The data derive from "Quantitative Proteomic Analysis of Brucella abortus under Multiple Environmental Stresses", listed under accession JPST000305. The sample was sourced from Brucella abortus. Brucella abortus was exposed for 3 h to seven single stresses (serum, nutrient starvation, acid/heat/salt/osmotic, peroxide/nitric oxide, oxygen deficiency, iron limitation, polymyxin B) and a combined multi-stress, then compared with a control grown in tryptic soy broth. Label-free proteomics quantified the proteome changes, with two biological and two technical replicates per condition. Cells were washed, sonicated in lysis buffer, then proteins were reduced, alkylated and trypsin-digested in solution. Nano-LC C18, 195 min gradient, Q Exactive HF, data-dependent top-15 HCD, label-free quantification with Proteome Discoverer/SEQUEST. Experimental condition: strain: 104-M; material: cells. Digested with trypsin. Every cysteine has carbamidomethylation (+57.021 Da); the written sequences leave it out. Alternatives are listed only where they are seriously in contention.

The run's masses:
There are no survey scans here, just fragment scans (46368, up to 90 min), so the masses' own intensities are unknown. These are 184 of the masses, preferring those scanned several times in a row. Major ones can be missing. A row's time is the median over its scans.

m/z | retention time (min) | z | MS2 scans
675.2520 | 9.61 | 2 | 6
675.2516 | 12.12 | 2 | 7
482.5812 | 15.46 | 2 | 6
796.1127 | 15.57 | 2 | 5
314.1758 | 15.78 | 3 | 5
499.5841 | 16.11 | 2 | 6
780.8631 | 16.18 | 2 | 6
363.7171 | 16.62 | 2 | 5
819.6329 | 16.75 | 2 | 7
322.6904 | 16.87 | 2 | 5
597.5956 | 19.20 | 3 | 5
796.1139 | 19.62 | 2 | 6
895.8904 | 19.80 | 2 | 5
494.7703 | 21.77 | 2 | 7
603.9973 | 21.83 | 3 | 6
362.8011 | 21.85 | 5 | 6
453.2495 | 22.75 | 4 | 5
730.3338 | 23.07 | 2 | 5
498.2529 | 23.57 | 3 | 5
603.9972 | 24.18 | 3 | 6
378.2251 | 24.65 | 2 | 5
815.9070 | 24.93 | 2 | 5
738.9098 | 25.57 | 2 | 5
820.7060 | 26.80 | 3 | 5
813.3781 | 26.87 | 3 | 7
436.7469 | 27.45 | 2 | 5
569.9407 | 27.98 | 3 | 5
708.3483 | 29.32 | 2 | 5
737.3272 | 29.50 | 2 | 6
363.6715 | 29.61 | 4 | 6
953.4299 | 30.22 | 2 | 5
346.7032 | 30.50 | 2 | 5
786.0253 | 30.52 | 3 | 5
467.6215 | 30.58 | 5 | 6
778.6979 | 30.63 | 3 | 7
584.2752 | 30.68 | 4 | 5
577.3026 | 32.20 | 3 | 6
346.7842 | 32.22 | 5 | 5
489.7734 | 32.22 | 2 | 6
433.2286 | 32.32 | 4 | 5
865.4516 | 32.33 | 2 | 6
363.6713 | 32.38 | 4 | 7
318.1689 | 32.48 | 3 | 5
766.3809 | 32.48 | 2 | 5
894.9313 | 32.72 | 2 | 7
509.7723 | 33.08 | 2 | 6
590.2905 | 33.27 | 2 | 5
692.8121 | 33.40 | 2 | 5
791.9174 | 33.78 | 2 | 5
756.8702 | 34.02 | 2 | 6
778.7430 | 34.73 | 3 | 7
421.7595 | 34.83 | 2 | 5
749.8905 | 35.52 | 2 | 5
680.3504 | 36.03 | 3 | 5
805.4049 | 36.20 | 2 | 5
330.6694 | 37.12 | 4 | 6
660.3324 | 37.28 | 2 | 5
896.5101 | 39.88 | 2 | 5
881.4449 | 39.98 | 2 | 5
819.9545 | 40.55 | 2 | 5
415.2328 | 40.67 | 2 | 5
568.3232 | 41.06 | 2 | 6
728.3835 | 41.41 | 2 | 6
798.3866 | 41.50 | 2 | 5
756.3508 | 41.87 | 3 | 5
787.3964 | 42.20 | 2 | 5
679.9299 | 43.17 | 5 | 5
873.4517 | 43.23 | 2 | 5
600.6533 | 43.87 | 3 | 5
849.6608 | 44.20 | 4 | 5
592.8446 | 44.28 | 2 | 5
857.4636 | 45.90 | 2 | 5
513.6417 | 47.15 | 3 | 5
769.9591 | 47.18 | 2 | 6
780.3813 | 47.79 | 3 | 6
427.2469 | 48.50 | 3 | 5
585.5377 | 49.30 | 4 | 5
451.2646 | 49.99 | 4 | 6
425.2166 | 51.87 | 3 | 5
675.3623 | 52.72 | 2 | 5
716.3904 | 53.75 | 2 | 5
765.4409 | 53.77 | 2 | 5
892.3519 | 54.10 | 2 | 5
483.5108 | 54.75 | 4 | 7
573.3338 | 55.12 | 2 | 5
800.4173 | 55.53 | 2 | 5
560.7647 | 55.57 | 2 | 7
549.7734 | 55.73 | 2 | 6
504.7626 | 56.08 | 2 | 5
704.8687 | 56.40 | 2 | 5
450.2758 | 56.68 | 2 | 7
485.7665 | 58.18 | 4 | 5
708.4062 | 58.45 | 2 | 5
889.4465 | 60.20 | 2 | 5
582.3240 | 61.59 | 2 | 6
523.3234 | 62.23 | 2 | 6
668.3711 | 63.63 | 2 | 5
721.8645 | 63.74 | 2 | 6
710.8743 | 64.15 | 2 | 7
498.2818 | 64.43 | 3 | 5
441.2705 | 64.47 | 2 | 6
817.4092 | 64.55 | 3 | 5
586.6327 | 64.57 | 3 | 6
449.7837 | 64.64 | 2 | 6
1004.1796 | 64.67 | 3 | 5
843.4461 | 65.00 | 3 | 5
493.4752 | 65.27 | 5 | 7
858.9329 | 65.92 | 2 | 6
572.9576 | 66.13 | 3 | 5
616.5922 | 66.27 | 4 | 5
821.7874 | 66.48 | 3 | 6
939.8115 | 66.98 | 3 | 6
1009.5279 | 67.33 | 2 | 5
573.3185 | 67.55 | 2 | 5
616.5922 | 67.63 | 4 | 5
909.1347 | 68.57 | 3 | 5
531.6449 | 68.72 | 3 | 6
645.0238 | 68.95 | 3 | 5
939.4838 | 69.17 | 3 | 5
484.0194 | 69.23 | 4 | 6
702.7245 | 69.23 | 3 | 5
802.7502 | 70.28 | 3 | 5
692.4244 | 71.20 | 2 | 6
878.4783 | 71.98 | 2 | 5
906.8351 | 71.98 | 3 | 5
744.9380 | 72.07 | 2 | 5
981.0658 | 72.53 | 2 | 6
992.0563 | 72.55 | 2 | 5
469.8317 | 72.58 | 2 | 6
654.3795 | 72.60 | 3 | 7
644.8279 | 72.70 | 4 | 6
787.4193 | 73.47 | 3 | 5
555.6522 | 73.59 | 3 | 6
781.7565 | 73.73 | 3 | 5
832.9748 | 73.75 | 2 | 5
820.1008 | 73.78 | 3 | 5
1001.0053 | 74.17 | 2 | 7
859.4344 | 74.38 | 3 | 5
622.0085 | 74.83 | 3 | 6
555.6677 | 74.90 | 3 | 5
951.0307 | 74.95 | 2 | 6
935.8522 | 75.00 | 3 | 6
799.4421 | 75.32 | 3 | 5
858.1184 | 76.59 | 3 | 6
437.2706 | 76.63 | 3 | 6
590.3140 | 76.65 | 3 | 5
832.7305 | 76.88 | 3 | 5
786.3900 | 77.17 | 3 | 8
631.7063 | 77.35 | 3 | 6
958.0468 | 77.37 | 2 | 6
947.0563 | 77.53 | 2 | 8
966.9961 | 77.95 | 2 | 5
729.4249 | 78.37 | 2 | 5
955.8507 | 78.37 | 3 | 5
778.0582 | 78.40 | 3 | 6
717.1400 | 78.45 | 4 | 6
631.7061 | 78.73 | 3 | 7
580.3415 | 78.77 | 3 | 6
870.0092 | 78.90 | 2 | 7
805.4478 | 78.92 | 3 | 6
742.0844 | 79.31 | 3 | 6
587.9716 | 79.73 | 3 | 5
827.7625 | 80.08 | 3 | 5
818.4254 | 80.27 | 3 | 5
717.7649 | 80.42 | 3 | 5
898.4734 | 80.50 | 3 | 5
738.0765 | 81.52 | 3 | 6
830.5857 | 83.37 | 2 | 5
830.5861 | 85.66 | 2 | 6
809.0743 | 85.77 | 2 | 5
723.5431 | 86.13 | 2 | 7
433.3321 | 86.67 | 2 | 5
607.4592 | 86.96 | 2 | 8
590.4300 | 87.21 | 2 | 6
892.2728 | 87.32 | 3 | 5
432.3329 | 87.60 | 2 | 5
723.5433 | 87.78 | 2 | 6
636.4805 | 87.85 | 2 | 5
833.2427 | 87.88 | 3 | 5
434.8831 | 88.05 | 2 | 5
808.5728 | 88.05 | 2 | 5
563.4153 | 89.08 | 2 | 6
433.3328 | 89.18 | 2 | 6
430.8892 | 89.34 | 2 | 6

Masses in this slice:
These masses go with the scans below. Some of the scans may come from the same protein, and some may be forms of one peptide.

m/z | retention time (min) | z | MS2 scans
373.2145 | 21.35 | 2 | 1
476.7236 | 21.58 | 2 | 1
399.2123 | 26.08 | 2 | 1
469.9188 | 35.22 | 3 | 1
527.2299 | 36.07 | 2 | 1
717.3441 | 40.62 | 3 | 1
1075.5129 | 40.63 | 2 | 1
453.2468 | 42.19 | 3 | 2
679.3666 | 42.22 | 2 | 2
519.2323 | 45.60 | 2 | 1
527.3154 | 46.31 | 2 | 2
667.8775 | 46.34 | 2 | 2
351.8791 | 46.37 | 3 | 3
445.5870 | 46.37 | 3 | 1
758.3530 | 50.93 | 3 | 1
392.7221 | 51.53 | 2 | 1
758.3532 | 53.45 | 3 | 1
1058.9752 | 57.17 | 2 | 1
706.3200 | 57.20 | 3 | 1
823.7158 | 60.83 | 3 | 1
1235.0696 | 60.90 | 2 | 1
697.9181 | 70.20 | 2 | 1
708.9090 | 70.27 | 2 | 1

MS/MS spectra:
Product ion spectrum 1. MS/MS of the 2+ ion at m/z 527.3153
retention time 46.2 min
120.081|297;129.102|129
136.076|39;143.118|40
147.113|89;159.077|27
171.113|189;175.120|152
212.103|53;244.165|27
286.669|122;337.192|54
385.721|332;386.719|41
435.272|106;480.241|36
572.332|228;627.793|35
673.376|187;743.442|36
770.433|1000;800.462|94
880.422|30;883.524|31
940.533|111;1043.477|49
Peak annotations: 175.120 y1; 435.272 y3; 572.332 y4; 286.669 y4++; 673.376 y5; 337.192 y5++; 770.433 y6; 385.721 y6++; 883.524 y7; 940.533 y8; 171.113 b2; 143.118 a2; 120.081 Imm-F
Proposed sequence: IGIPTHFIR
Confidence: 99%
Protein: Phosphoribosylaminoimidazole-succinocarboxamide synthase (purC, Q57DR3)

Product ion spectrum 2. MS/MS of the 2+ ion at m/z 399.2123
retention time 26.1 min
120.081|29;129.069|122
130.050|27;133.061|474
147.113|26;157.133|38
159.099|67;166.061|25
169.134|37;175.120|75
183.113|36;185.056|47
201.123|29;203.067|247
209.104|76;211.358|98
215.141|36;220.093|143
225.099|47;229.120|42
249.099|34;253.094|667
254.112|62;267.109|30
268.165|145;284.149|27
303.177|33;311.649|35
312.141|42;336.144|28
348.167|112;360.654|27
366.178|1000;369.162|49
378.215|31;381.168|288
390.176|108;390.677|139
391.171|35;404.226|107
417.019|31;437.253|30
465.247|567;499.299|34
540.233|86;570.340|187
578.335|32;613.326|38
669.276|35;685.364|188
Peak annotations: none
Proposed sequence: no reliable match

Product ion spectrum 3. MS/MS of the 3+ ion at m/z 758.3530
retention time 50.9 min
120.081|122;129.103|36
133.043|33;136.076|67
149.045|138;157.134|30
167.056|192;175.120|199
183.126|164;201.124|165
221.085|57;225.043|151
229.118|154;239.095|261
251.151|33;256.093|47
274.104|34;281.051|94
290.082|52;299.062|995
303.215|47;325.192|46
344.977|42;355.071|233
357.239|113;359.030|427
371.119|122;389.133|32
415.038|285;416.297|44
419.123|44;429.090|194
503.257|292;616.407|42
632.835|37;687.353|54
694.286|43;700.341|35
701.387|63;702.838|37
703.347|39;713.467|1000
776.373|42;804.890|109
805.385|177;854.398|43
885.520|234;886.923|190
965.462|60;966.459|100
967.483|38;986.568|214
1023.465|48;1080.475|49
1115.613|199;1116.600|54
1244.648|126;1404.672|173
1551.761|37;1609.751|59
Peak annotations: 175.120 y1; 303.215 y2; 416.297 y3; 616.407 y5; 713.467 y6; 357.239 y6++; 885.520 y8; 986.568 y9; 1115.613 y10; 1244.648 y11; 1404.672 y12; 702.838 y12++; 1551.761 y13; 776.373 y13++; 804.890 y14++; 965.462 y17++; 1080.475 y19++; 229.118 b2; 201.124 a2; 256.093 int DGT-H2O; 274.104 int DGT; 389.133 int DDGT; 419.123 int CEE; 120.081 Imm-F; 133.043 Imm-C(cam); 136.076 Imm-Y; 805.385 y14++ 13C
Proposed sequence: LDDGTYGFCEETGDPISLKR
Confidence: 99%
Protein: RNA polymerase-binding transcription factor DksA (dksA, Q57D94)

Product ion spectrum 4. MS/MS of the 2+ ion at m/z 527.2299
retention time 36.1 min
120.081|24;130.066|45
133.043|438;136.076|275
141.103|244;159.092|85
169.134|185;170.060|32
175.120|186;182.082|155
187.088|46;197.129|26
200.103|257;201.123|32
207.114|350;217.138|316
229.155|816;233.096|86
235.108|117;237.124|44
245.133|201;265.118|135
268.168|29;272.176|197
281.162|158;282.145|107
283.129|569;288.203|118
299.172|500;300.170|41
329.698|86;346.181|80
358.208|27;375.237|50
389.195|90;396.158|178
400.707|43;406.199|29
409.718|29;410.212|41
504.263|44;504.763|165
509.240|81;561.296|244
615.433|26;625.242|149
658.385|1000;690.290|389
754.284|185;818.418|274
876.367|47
Peak annotations: 175.120 y1; 625.242 y5; 754.284 y6; 300.170 b2; 389.195 y3-CH4SO; 690.290 y6-CH4SO; 876.367 y7-CH4SO; 272.176 a2; 159.092 Imm-W
Proposed sequence: LWEGDM[Oxidation]MR
Confidence: 50%
Close rivals: LWEGDMM[Oxidation]R, 40%
Positional isomers that this scan does not fully resolve.
Protein: Phosphoribosylaminoimidazole-succinocarboxamide synthase (purC, Q57DR3)

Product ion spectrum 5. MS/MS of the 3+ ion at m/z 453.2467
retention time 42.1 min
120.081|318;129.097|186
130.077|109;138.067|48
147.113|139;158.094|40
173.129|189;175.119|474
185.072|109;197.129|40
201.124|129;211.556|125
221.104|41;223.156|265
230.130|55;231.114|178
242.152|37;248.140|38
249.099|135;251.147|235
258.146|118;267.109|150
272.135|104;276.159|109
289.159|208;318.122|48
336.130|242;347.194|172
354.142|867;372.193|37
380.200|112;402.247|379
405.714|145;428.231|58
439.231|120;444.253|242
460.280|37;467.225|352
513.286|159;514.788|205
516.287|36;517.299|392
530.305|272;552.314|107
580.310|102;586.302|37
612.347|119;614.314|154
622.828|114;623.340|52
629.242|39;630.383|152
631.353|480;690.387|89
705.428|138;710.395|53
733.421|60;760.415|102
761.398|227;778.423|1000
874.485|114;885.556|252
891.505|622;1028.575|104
Peak annotations: 175.119 y1; 289.159 y2; 402.247 y3; 530.305 y4; 631.353 y5; 778.423 y6; 891.505 y7; 1028.575 y8; 514.788 y8++; 622.828 y10++; 201.124 b2; 467.225 b4; 580.310 b5; 158.094 y1-NH3; 272.135 y2-NH3; 760.415 y6-H2O; 761.398 y6-NH3; 874.485 y7-NH3; 405.714 b7-H2O++; 173.129 a2; 439.231 a4; 552.314 a5; 242.152 int QL; 249.099 int EH-H2O; 267.109 int EH; 336.130 int SEH-H2O; 354.142 int SEH; 120.081 Imm-F
Proposed sequence: ISEHIFTQLNR
Confidence: 99%
Protein: Phosphoribosylaminoimidazole-succinocarboxamide synthase (purC, Q57DR3)

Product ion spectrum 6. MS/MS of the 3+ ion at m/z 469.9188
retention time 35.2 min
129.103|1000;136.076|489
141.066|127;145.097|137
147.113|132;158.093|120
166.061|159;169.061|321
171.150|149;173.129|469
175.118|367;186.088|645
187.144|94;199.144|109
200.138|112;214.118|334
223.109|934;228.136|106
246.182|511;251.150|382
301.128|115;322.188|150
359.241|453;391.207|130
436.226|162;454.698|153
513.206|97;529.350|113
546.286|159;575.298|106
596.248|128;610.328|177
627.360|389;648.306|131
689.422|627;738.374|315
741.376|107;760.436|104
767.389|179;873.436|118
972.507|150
Peak annotations: none
Proposed sequence: none found

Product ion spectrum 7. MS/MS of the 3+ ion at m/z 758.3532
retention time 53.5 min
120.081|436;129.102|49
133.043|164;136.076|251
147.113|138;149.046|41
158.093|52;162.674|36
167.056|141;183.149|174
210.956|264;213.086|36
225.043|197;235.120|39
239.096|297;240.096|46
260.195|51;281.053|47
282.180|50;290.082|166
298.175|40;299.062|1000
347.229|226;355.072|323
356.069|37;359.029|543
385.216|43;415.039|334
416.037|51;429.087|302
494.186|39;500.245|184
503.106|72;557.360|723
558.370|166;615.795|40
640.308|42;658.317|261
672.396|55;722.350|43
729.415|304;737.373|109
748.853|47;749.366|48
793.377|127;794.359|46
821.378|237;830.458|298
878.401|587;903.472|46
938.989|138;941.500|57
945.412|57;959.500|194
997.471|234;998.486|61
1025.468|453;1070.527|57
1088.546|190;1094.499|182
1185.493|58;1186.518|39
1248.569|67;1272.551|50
Peak annotations: 147.113 y1; 260.195 y2; 347.229 y3; 557.360 y5; 672.396 y6; 729.415 y7; 830.458 y8; 959.500 y9; 1088.546 y10; 1248.569 y11; 385.216 b3; 500.245 b4; 658.317 b6; 821.378 b7; 878.401 b8; 1025.468 b9; 1185.493 b10; 129.102 y1-H2O; 941.500 y9-H2O; 1070.527 y10-H2O; 615.795 y11-H2O++; 640.308 b6-H2O; 793.377 a7; 997.471 a9; 213.086 int DP; 290.082 int CE; 298.175 int PIS; 120.081 Imm-F; 133.043 Imm-C(cam); 136.076 Imm-Y
Proposed sequence: RLDDGTYGFCEETGDPISLK
Confidence: 99%
Protein: RNA polymerase-binding transcription factor DksA (dksA, Q57D94)

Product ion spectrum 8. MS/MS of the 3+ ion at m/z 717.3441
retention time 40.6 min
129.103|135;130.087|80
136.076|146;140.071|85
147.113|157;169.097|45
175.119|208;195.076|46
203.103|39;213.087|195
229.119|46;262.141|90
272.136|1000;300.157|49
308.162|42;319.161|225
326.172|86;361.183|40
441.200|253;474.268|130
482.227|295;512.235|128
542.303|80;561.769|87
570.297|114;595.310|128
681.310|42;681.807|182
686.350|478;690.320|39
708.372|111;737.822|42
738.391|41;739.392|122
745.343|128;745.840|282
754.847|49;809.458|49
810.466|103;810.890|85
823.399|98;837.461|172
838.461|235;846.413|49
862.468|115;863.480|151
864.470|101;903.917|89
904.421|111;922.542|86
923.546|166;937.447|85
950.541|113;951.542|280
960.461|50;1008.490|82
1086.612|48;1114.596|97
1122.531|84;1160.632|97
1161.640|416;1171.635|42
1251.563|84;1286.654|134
Peak annotations: 175.119 y1; 361.183 y3; 474.268 y4; 686.350 y6; 823.399 y7; 937.447 y8; 1008.490 y9; 1122.531 y10; 561.769 y10++; 1251.563 y11; 690.320 y12++; 810.890 y14++; 846.413 y15++; 903.917 y16++; 960.461 y17++; 272.136 y2-H2O; 681.310 y12-H2O++; 681.807 y12-NH3++; 745.343 y13-H2O++; 745.840 y13-NH3++; 213.087 b2-H2O; 326.172 b3-H2O; 441.200 b4-H2O; 512.235 b5-H2O; 203.103 a2; 229.119 int LD; 300.157 int LDA; 904.421 y16++ 13C
Proposed sequence: ETLDALQQENANHPDLADR
Confidence: 99%
Protein: RNA polymerase-binding transcription factor DksA (dksA, Q57D94)

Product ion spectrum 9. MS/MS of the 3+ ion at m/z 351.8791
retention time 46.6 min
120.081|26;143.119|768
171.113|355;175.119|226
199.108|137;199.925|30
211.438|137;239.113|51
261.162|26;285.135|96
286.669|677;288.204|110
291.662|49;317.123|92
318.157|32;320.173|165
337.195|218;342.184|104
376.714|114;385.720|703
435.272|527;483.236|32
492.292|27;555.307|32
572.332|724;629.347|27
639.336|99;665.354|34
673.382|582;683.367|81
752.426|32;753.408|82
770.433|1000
The same neutral mass as scan 1, at another charge and at about the same time. The peaks in common include scan 1's y1, y3, y4, y4++, y5, y5++, y6 and y6++.
Peak annotations: 175.119 y1; 288.204 y2; 435.272 y3; 572.332 y4; 286.669 y4++; 673.382 y5; 337.195 y5++; 770.433 y6; 385.720 y6++; 171.113 b2; 555.307 y4-NH3; 752.426 y6-H2O; 753.408 y6-NH3; 376.714 y6-H2O++; 143.119 a2; 199.108 int PT; 239.113 int TH; 261.162 int FI; 285.135 int HF; 483.236 int PTHF; 120.081 Imm-F
Proposed sequence: IGIPTHFIR
Confidence: 99%
Protein: Phosphoribosylaminoimidazole-succinocarboxamide synthase (purC, Q57DR3)

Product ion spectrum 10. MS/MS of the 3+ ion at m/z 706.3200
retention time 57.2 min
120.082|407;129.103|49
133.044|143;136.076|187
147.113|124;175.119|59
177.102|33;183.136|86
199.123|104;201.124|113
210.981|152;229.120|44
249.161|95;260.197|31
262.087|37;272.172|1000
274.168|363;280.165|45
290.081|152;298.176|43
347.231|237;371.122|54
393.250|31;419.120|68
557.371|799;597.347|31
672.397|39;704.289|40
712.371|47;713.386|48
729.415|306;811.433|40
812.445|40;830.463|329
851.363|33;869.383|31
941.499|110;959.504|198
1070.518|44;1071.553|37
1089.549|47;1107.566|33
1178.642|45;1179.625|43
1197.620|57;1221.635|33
Relative to scan 3, the neutral mass is about 156.10 Da lighter. The peaks in common include scan 3's b2. Moved by the same mass: that scan's y2 to 147.113 (y1 here), y3 to 260.197 (y2 here), y6 to 557.371 (y5 here), y8 to 729.415 (y7 here), y9 to 830.463 (y8 here).
Peak annotations: 147.113 y1; 260.197 y2; 347.231 y3; 557.371 y5; 672.397 y6; 729.415 y7; 830.463 y8; 959.504 y9; 229.120 b2; 869.383 b8; 129.103 y1-H2O; 812.445 y8-H2O; 941.499 y9-H2O; 704.289 b7-H2O; 851.363 b8-H2O; 201.124 a2; 262.087 int CE-CO; 280.165 int PIS-H2O; 290.081 int CE; 298.176 int PIS; 120.082 Imm-F; 133.044 Imm-C(cam); 136.076 Imm-Y
Proposed sequence: LDDGTYGFCEETGDPISLK
Confidence: 99%
Protein: RNA polymerase-binding transcription factor DksA (dksA, Q57D94)

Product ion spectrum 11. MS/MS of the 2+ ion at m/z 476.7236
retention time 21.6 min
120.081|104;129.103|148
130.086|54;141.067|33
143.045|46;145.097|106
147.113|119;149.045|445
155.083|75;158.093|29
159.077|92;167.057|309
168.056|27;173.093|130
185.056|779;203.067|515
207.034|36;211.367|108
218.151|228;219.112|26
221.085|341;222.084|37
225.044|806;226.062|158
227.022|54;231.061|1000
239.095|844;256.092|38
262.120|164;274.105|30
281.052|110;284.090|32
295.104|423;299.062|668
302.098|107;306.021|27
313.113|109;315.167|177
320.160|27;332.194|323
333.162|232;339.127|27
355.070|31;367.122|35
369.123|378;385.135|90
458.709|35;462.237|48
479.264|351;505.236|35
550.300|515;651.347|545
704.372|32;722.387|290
Peak annotations: 147.113 y1; 218.151 y2; 332.194 y3; 479.264 y4; 550.300 y5; 651.347 y6; 722.387 y7; 231.061 b2; 302.098 b3; 129.103 y1-H2O; 130.086 y1-NH3; 315.167 y3-NH3; 462.237 y4-NH3; 704.372 y7-H2O; 284.090 b3-H2O; 385.135 b4-H2O; 203.067 a2; 274.105 a3; 320.160 int TAF; 120.081 Imm-F
Proposed sequence: DDATAFNAK
Confidence: 99%
Protein: Phosphoribosylaminoimidazole-succinocarboxamide synthase (purC, Q57DR3)

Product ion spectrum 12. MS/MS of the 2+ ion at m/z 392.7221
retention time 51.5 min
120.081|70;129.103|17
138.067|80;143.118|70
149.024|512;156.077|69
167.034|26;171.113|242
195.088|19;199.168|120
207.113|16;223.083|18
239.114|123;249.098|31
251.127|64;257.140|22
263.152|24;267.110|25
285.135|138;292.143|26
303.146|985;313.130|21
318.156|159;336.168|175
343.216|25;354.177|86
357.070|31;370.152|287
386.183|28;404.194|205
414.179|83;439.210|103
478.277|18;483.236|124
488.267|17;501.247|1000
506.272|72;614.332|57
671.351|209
Compared with scan 9, the neutral mass is about 269.19 Da lighter. The peaks in common include scan 9's b2. Shifted by that mass, divided by the ion's charge: that scan's y4 to 303.146 (y2 here), y5 to 404.194 (y3 here), y6 to 501.247 (y4 here), y6++ to 251.127 (y4++ here).
Peak annotations: 303.146 y2; 404.194 y3; 501.247 y4; 251.127 y4++; 614.332 y5; 671.351 y6; 171.113 b2; 285.135 y2-H2O; 386.183 y3-H2O; 483.236 y4-H2O; 143.118 a2; 239.114 int TH; 318.156 int PTH-H2O; 336.168 int PTH; 120.081 Imm-F
Proposed sequence: IGIPTHF
Confidence: 99%
Protein: Phosphoribosylaminoimidazole-succinocarboxamide synthase (purC, Q57DR3)

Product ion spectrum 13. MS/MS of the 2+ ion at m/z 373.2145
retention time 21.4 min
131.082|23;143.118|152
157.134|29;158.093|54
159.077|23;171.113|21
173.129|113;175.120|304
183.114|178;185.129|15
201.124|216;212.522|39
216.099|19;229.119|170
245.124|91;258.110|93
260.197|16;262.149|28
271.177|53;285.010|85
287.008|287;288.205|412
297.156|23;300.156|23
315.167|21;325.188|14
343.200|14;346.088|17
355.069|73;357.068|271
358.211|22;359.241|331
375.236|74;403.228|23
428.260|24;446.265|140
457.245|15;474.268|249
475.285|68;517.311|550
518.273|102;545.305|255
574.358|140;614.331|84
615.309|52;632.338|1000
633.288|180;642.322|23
Peak annotations: 175.120 y1; 262.149 y2; 375.236 y3; 517.311 y5; 632.338 y6; 229.119 b2; 300.156 b3; 158.093 y1-NH3; 245.124 y2-NH3; 358.211 y3-NH3; 428.260 y4-H2O; 614.331 y6-H2O; 615.309 y6-NH3; 201.124 a2; 157.134 int AL-CO; 185.129 int AL; 258.110 int DAA; 343.200 int AALS
Proposed sequence: IDAALSR
Confidence: 99%
Protein: RNA polymerase-binding transcription factor DksA (dksA, Q57D94)

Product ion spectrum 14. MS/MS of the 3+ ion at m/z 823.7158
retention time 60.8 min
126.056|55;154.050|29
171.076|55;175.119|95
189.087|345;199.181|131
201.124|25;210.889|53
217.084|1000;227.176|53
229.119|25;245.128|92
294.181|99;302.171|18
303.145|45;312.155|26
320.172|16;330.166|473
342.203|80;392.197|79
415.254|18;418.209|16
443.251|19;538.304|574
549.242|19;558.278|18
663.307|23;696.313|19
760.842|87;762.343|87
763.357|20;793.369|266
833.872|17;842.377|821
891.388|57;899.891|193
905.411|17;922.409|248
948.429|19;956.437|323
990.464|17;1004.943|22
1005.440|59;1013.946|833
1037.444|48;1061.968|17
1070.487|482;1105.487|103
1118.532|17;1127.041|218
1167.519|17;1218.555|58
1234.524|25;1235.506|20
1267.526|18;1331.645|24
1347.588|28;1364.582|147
Peak annotations: 175.119 y1; 418.209 y3; 549.242 y4; 696.313 y5; 793.369 y6; 922.409 y7; 1037.444 y8; 1267.526 y10; 1364.582 y11; 760.842 y12++; 842.377 y13++; 899.891 y14++; 956.437 y15++; 1013.946 y16++; 1070.487 y17++; 1127.041 y18++; 217.084 b2; 330.166 b3; 443.251 b4; 558.278 b5; 833.872 y13-NH3++; 891.388 y14-NH3++; 1004.943 y16-H2O++; 1005.440 y16-NH3++; 1061.968 y17-NH3++; 312.155 b3-H2O; 189.087 a2; 302.171 a3; 415.254 a4; 199.181 int LI-CO; 201.124 int ID-CO; 227.176 int LI; 229.119 int ID; 245.128 int PF; 320.172 int YR; 342.203 int LID
Proposed sequence: SELIDLDYRPTEDEPFMNER
Confidence: 99%
Protein: RNA polymerase-binding transcription factor DksA (dksA, Q57D94)

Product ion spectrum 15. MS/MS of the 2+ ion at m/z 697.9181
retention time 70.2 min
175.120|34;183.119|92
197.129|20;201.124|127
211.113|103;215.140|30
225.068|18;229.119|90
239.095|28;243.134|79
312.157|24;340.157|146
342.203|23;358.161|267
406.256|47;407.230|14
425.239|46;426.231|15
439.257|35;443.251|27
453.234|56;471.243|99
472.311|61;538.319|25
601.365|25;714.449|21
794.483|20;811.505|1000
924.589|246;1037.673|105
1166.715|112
Peak annotations: 175.120 y1; 601.365 y5; 714.449 y6; 811.505 y7; 406.256 y7++; 924.589 y8; 1037.673 y9; 1166.715 y10; 229.119 b2; 358.161 b3; 471.243 b4; 794.483 y7-NH3; 453.234 b4-H2O; 201.124 a2; 443.251 a4; 215.140 int EI-CO; 243.134 int EI; 342.203 int VEI; 439.257 int PLEV
Proposed sequence: EVEIIPLEVVVR
Confidence: 99%
Protein: Phosphoribosylaminoimidazole-succinocarboxamide synthase (purC, Q57DR3)

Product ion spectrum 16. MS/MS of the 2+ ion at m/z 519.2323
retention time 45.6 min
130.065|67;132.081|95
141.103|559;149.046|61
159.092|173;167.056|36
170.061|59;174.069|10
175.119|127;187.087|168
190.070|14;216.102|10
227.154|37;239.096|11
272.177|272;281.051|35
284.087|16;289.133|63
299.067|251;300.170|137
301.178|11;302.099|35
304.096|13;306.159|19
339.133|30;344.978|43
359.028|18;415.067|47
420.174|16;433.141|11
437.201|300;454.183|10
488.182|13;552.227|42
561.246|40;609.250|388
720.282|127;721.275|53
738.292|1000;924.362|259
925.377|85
Peak annotations: 175.119 y1; 306.159 y2; 437.201 y3; 552.227 y4; 609.250 y5; 738.292 y6; 924.362 y7; 300.170 b2; 289.133 y2-NH3; 420.174 y3-NH3; 720.282 y6-H2O; 272.177 a2; 284.087 int EGD-H2O; 302.099 int EGD; 304.096 int GDM; 433.141 int EGDM; 159.092 Imm-W
Proposed sequence: LWEGDMMR
Confidence: 99%
Protein: Phosphoribosylaminoimidazole-succinocarboxamide synthase (purC, Q57DR3)

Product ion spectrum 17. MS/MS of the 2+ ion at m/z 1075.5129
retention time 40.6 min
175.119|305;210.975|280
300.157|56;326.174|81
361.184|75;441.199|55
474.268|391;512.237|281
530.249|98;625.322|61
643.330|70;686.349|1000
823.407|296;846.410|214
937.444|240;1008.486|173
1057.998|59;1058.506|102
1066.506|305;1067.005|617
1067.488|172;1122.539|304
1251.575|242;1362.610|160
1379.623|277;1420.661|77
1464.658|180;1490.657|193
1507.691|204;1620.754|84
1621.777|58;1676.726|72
Same neutral mass as scan 8, in a different charge state and at about the same time. Recurring here: that scan's y4, y6, y7, y8, y9, y10, y11 and y15++.
Peak annotations: 175.119 y1; 361.184 y3; 474.268 y4; 686.349 y6; 823.407 y7; 937.444 y8; 1008.486 y9; 1122.539 y10; 1251.575 y11; 1379.623 y12; 1507.691 y13; 846.410 y15++; 530.249 b5; 643.330 b6; 1464.658 b13; 1362.610 y12-NH3; 1490.657 y13-NH3; 326.174 b3-H2O; 441.199 b4-H2O; 512.237 b5-H2O; 625.322 b6-H2O; 1066.506 prec-H2O++; 1067.005 prec-NH3++; 300.157 int LDA
Proposed sequence: ETLDALQQENANHPDLADR
Confidence: 99%
Protein: RNA polymerase-binding transcription factor DksA (dksA, Q57D94)

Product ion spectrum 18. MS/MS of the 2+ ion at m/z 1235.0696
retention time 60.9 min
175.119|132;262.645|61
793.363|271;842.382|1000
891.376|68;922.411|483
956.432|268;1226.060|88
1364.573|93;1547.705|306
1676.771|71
The same neutral mass as scan 14, at another charge and at about the same time. Recurring here: scan 14's y1, y6, y7, y11, y13++ and y15++.
Peak annotations: 175.119 y1; 793.363 y6; 922.411 y7; 1364.573 y11; 842.382 y13++; 956.432 y15++; 1547.705 b13; 1676.771 b14; 891.376 y14-NH3++; 1226.060 prec-H2O++
Proposed sequence: SELIDLDYRPTEDEPFMNER
Confidence: 90%
Protein: RNA polymerase-binding transcription factor DksA (dksA, Q57D94)

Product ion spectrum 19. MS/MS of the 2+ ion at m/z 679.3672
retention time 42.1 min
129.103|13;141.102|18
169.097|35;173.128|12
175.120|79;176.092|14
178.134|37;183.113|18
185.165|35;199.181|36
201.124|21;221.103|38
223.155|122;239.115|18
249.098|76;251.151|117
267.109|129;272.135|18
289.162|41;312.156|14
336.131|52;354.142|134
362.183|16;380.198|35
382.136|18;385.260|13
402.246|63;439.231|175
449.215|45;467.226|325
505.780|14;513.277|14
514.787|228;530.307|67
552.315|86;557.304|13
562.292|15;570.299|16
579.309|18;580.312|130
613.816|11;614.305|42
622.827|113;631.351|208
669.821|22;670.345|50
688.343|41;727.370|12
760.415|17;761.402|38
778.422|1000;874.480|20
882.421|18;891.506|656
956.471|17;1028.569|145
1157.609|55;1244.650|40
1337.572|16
Same neutral mass as scan 5, at another charge and at about the same time. Recurring here: scan 5's y3, y4, y5, y6, y7, y8, y8++ and y10++.
Peak annotations: 175.120 y1; 289.162 y2; 402.246 y3; 530.307 y4; 631.351 y5; 778.422 y6; 891.506 y7; 1028.569 y8; 514.787 y8++; 1157.609 y9; 579.309 y9++; 1244.650 y10; 622.827 y10++; 201.124 b2; 467.226 b4; 580.312 b5; 727.370 b6; 272.135 y2-NH3; 513.277 y4-NH3; 760.415 y6-H2O; 761.402 y6-NH3; 874.480 y7-NH3; 505.780 y8-H2O++; 570.299 y9-H2O++; 613.816 y10-H2O++; 614.305 y10-NH3++; 183.113 b2-H2O; 312.156 b3-H2O; 449.215 b4-H2O; 562.292 b5-H2O; 173.128 a2; 439.231 a4; 552.315 a5; 223.155 int HI-CO; 239.115 int EH-CO; 249.098 int EH-H2O; 251.151 int HI; 267.109 int EH; 336.131 int SEH-H2O; 354.142 int SEH
Proposed sequence: ISEHIFTQLNR
Confidence: 99%
Protein: Phosphoribosylaminoimidazole-succinocarboxamide synthase (purC, Q57DR3)

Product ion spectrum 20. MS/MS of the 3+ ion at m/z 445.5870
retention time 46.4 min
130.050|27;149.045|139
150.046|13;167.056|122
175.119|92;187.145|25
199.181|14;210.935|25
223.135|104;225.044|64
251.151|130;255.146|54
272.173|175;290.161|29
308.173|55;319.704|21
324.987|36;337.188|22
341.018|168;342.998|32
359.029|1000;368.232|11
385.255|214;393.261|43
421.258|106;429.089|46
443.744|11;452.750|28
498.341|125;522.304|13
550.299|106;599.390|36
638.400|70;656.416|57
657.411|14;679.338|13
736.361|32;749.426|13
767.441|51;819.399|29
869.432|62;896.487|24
Peak annotations: 175.119 y1; 272.173 y2; 385.255 y3; 498.341 y4; 599.390 y5; 656.416 y6; 251.151 b2; 308.173 b3; 421.258 b4; 550.299 b5; 679.338 b6; 736.361 b7; 255.146 y2-NH3; 368.232 y3-NH3; 638.400 y6-H2O; 319.704 y6-H2O++; 767.441 y7-H2O; 896.487 y8-H2O; 290.161 b3-H2O; 819.399 b8-H2O; 393.261 a4; 522.304 a5
Proposed sequence: HLGLEEGTILPR
Confidence: 99%
Protein: Phosphoribosylaminoimidazole-succinocarboxamide synthase (purC, Q57DR3)

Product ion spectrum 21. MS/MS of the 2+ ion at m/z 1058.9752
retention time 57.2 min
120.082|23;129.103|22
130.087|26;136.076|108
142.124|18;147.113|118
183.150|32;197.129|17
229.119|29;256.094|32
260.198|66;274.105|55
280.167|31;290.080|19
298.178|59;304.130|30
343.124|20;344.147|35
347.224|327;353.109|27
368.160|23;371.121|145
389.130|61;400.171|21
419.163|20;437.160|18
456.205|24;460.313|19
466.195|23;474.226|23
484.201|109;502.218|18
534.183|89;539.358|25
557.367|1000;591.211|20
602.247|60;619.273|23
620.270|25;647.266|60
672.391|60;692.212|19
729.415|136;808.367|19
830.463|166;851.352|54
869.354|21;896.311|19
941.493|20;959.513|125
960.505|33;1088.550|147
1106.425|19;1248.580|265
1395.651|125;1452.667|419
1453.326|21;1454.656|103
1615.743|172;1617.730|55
The same neutral mass as scan 10, at another charge and at about the same time. The peaks in common include scan 10's b2, y1, y2, y5, y6, y7, y8 and y9.
Peak annotations: 147.113 y1; 260.198 y2; 460.313 y4; 557.367 y5; 672.391 y6; 729.415 y7; 830.463 y8; 959.513 y9; 1088.550 y10; 1248.580 y11; 1395.651 y12; 1452.667 y13; 1615.743 y14; 808.367 y14++; 229.119 b2; 344.147 b3; 502.218 b5; 129.103 y1-H2O; 130.087 y1-NH3; 539.358 y5-H2O; 941.493 y9-H2O; 484.201 b5-H2O; 647.266 b6-H2O; 851.352 b8-H2O; 256.094 int DGT-H2O; 274.105 int DGT; 280.167 int PIS-H2O; 290.080 int CE; 298.178 int PIS; 368.160 int YGF; 389.130 int DDGT; 120.082 Imm-F; 136.076 Imm-Y
Proposed sequence: LDDGTYGFCEETGDPISLK
Confidence: 99%
Protein: RNA polymerase-binding transcription factor DksA (dksA, Q57D94)

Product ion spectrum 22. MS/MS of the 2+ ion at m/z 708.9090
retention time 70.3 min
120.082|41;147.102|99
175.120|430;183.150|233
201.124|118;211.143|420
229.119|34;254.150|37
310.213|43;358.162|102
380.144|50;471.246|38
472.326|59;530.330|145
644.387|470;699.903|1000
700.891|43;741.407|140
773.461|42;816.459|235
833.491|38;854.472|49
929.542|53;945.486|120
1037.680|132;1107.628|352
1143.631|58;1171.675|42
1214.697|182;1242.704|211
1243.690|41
Peak annotations: none
Proposed sequence: unassigned

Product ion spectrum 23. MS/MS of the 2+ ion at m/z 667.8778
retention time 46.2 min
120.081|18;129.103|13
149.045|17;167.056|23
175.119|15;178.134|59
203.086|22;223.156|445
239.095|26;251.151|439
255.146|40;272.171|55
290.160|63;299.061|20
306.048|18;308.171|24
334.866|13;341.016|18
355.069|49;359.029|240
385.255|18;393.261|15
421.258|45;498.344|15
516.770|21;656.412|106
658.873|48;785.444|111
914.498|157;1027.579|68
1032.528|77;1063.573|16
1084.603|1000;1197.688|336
The same neutral mass as scan 20, at another charge and at about the same time. Recurring here: scan 20's b2, b3, b4, y1, y2, y3, y4 and y6.
Peak annotations: 175.119 y1; 272.171 y2; 385.255 y3; 498.344 y4; 656.412 y6; 785.444 y7; 914.498 y8; 1027.579 y9; 1084.603 y10; 1197.688 y11; 251.151 b2; 308.171 b3; 421.258 b4; 1063.573 b10; 255.146 y2-NH3; 290.160 b3-H2O; 223.156 a2; 393.261 a4; 658.873 prec-H2O++
Proposed sequence: HLGLEEGTILPR
Confidence: 99%
Protein: Phosphoribosylaminoimidazole-succinocarboxamide synthase (purC, Q57DR3)

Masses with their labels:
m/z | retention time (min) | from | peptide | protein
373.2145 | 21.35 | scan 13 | IDAALSR | dksA
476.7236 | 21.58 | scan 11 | DDATAFNAK | purC
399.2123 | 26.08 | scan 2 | no label | -
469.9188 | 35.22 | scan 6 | no label | -
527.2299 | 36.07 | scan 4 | LWEGDM[Oxidation]MR (site uncertain) | purC
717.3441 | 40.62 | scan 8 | ETLDALQQENANHPDLADR | dksA
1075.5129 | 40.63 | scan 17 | ETLDALQQENANHPDLADR | dksA
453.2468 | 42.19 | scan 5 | ISEHIFTQLNR | purC
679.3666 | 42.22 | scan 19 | ISEHIFTQLNR | purC
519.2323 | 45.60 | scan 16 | LWEGDMMR | purC
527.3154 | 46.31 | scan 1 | IGIPTHFIR | purC
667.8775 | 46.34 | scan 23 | HLGLEEGTILPR | purC
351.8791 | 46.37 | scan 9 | IGIPTHFIR | purC
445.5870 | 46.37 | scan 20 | HLGLEEGTILPR | purC
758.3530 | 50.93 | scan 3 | LDDGTYGFCEETGDPISLKR | dksA
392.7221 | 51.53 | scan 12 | IGIPTHF | purC
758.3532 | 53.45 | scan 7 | RLDDGTYGFCEETGDPISLK | dksA
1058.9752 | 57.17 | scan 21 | LDDGTYGFCEETGDPISLK | dksA
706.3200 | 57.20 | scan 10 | LDDGTYGFCEETGDPISLK | dksA
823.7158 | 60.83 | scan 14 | SELIDLDYRPTEDEPFMNER | dksA
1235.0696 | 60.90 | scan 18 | SELIDLDYRPTEDEPFMNER | dksA
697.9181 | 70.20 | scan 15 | EVEIIPLEVVVR | purC
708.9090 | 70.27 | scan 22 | no label | -

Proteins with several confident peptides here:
- Scans 1, 4, 5, 9, 11, 12, 15, 16, 19, 20 and 23: 7 peptides of Phosphoribosylaminoimidazole-succinocarboxamide synthase (purC, Q57DR3). These scans cover residues 30-38, 53-72, 83-94, 104-115 and 183-190 of its 254 residues.
- Scans 3, 7, 8, 10, 13, 14, 17, 18 and 21: 6 peptides of RNA polymerase-binding transcription factor DksA (dksA, Q57D94). These scans cover residues 2-21, 43-61 and 85-111 of its 138 residues.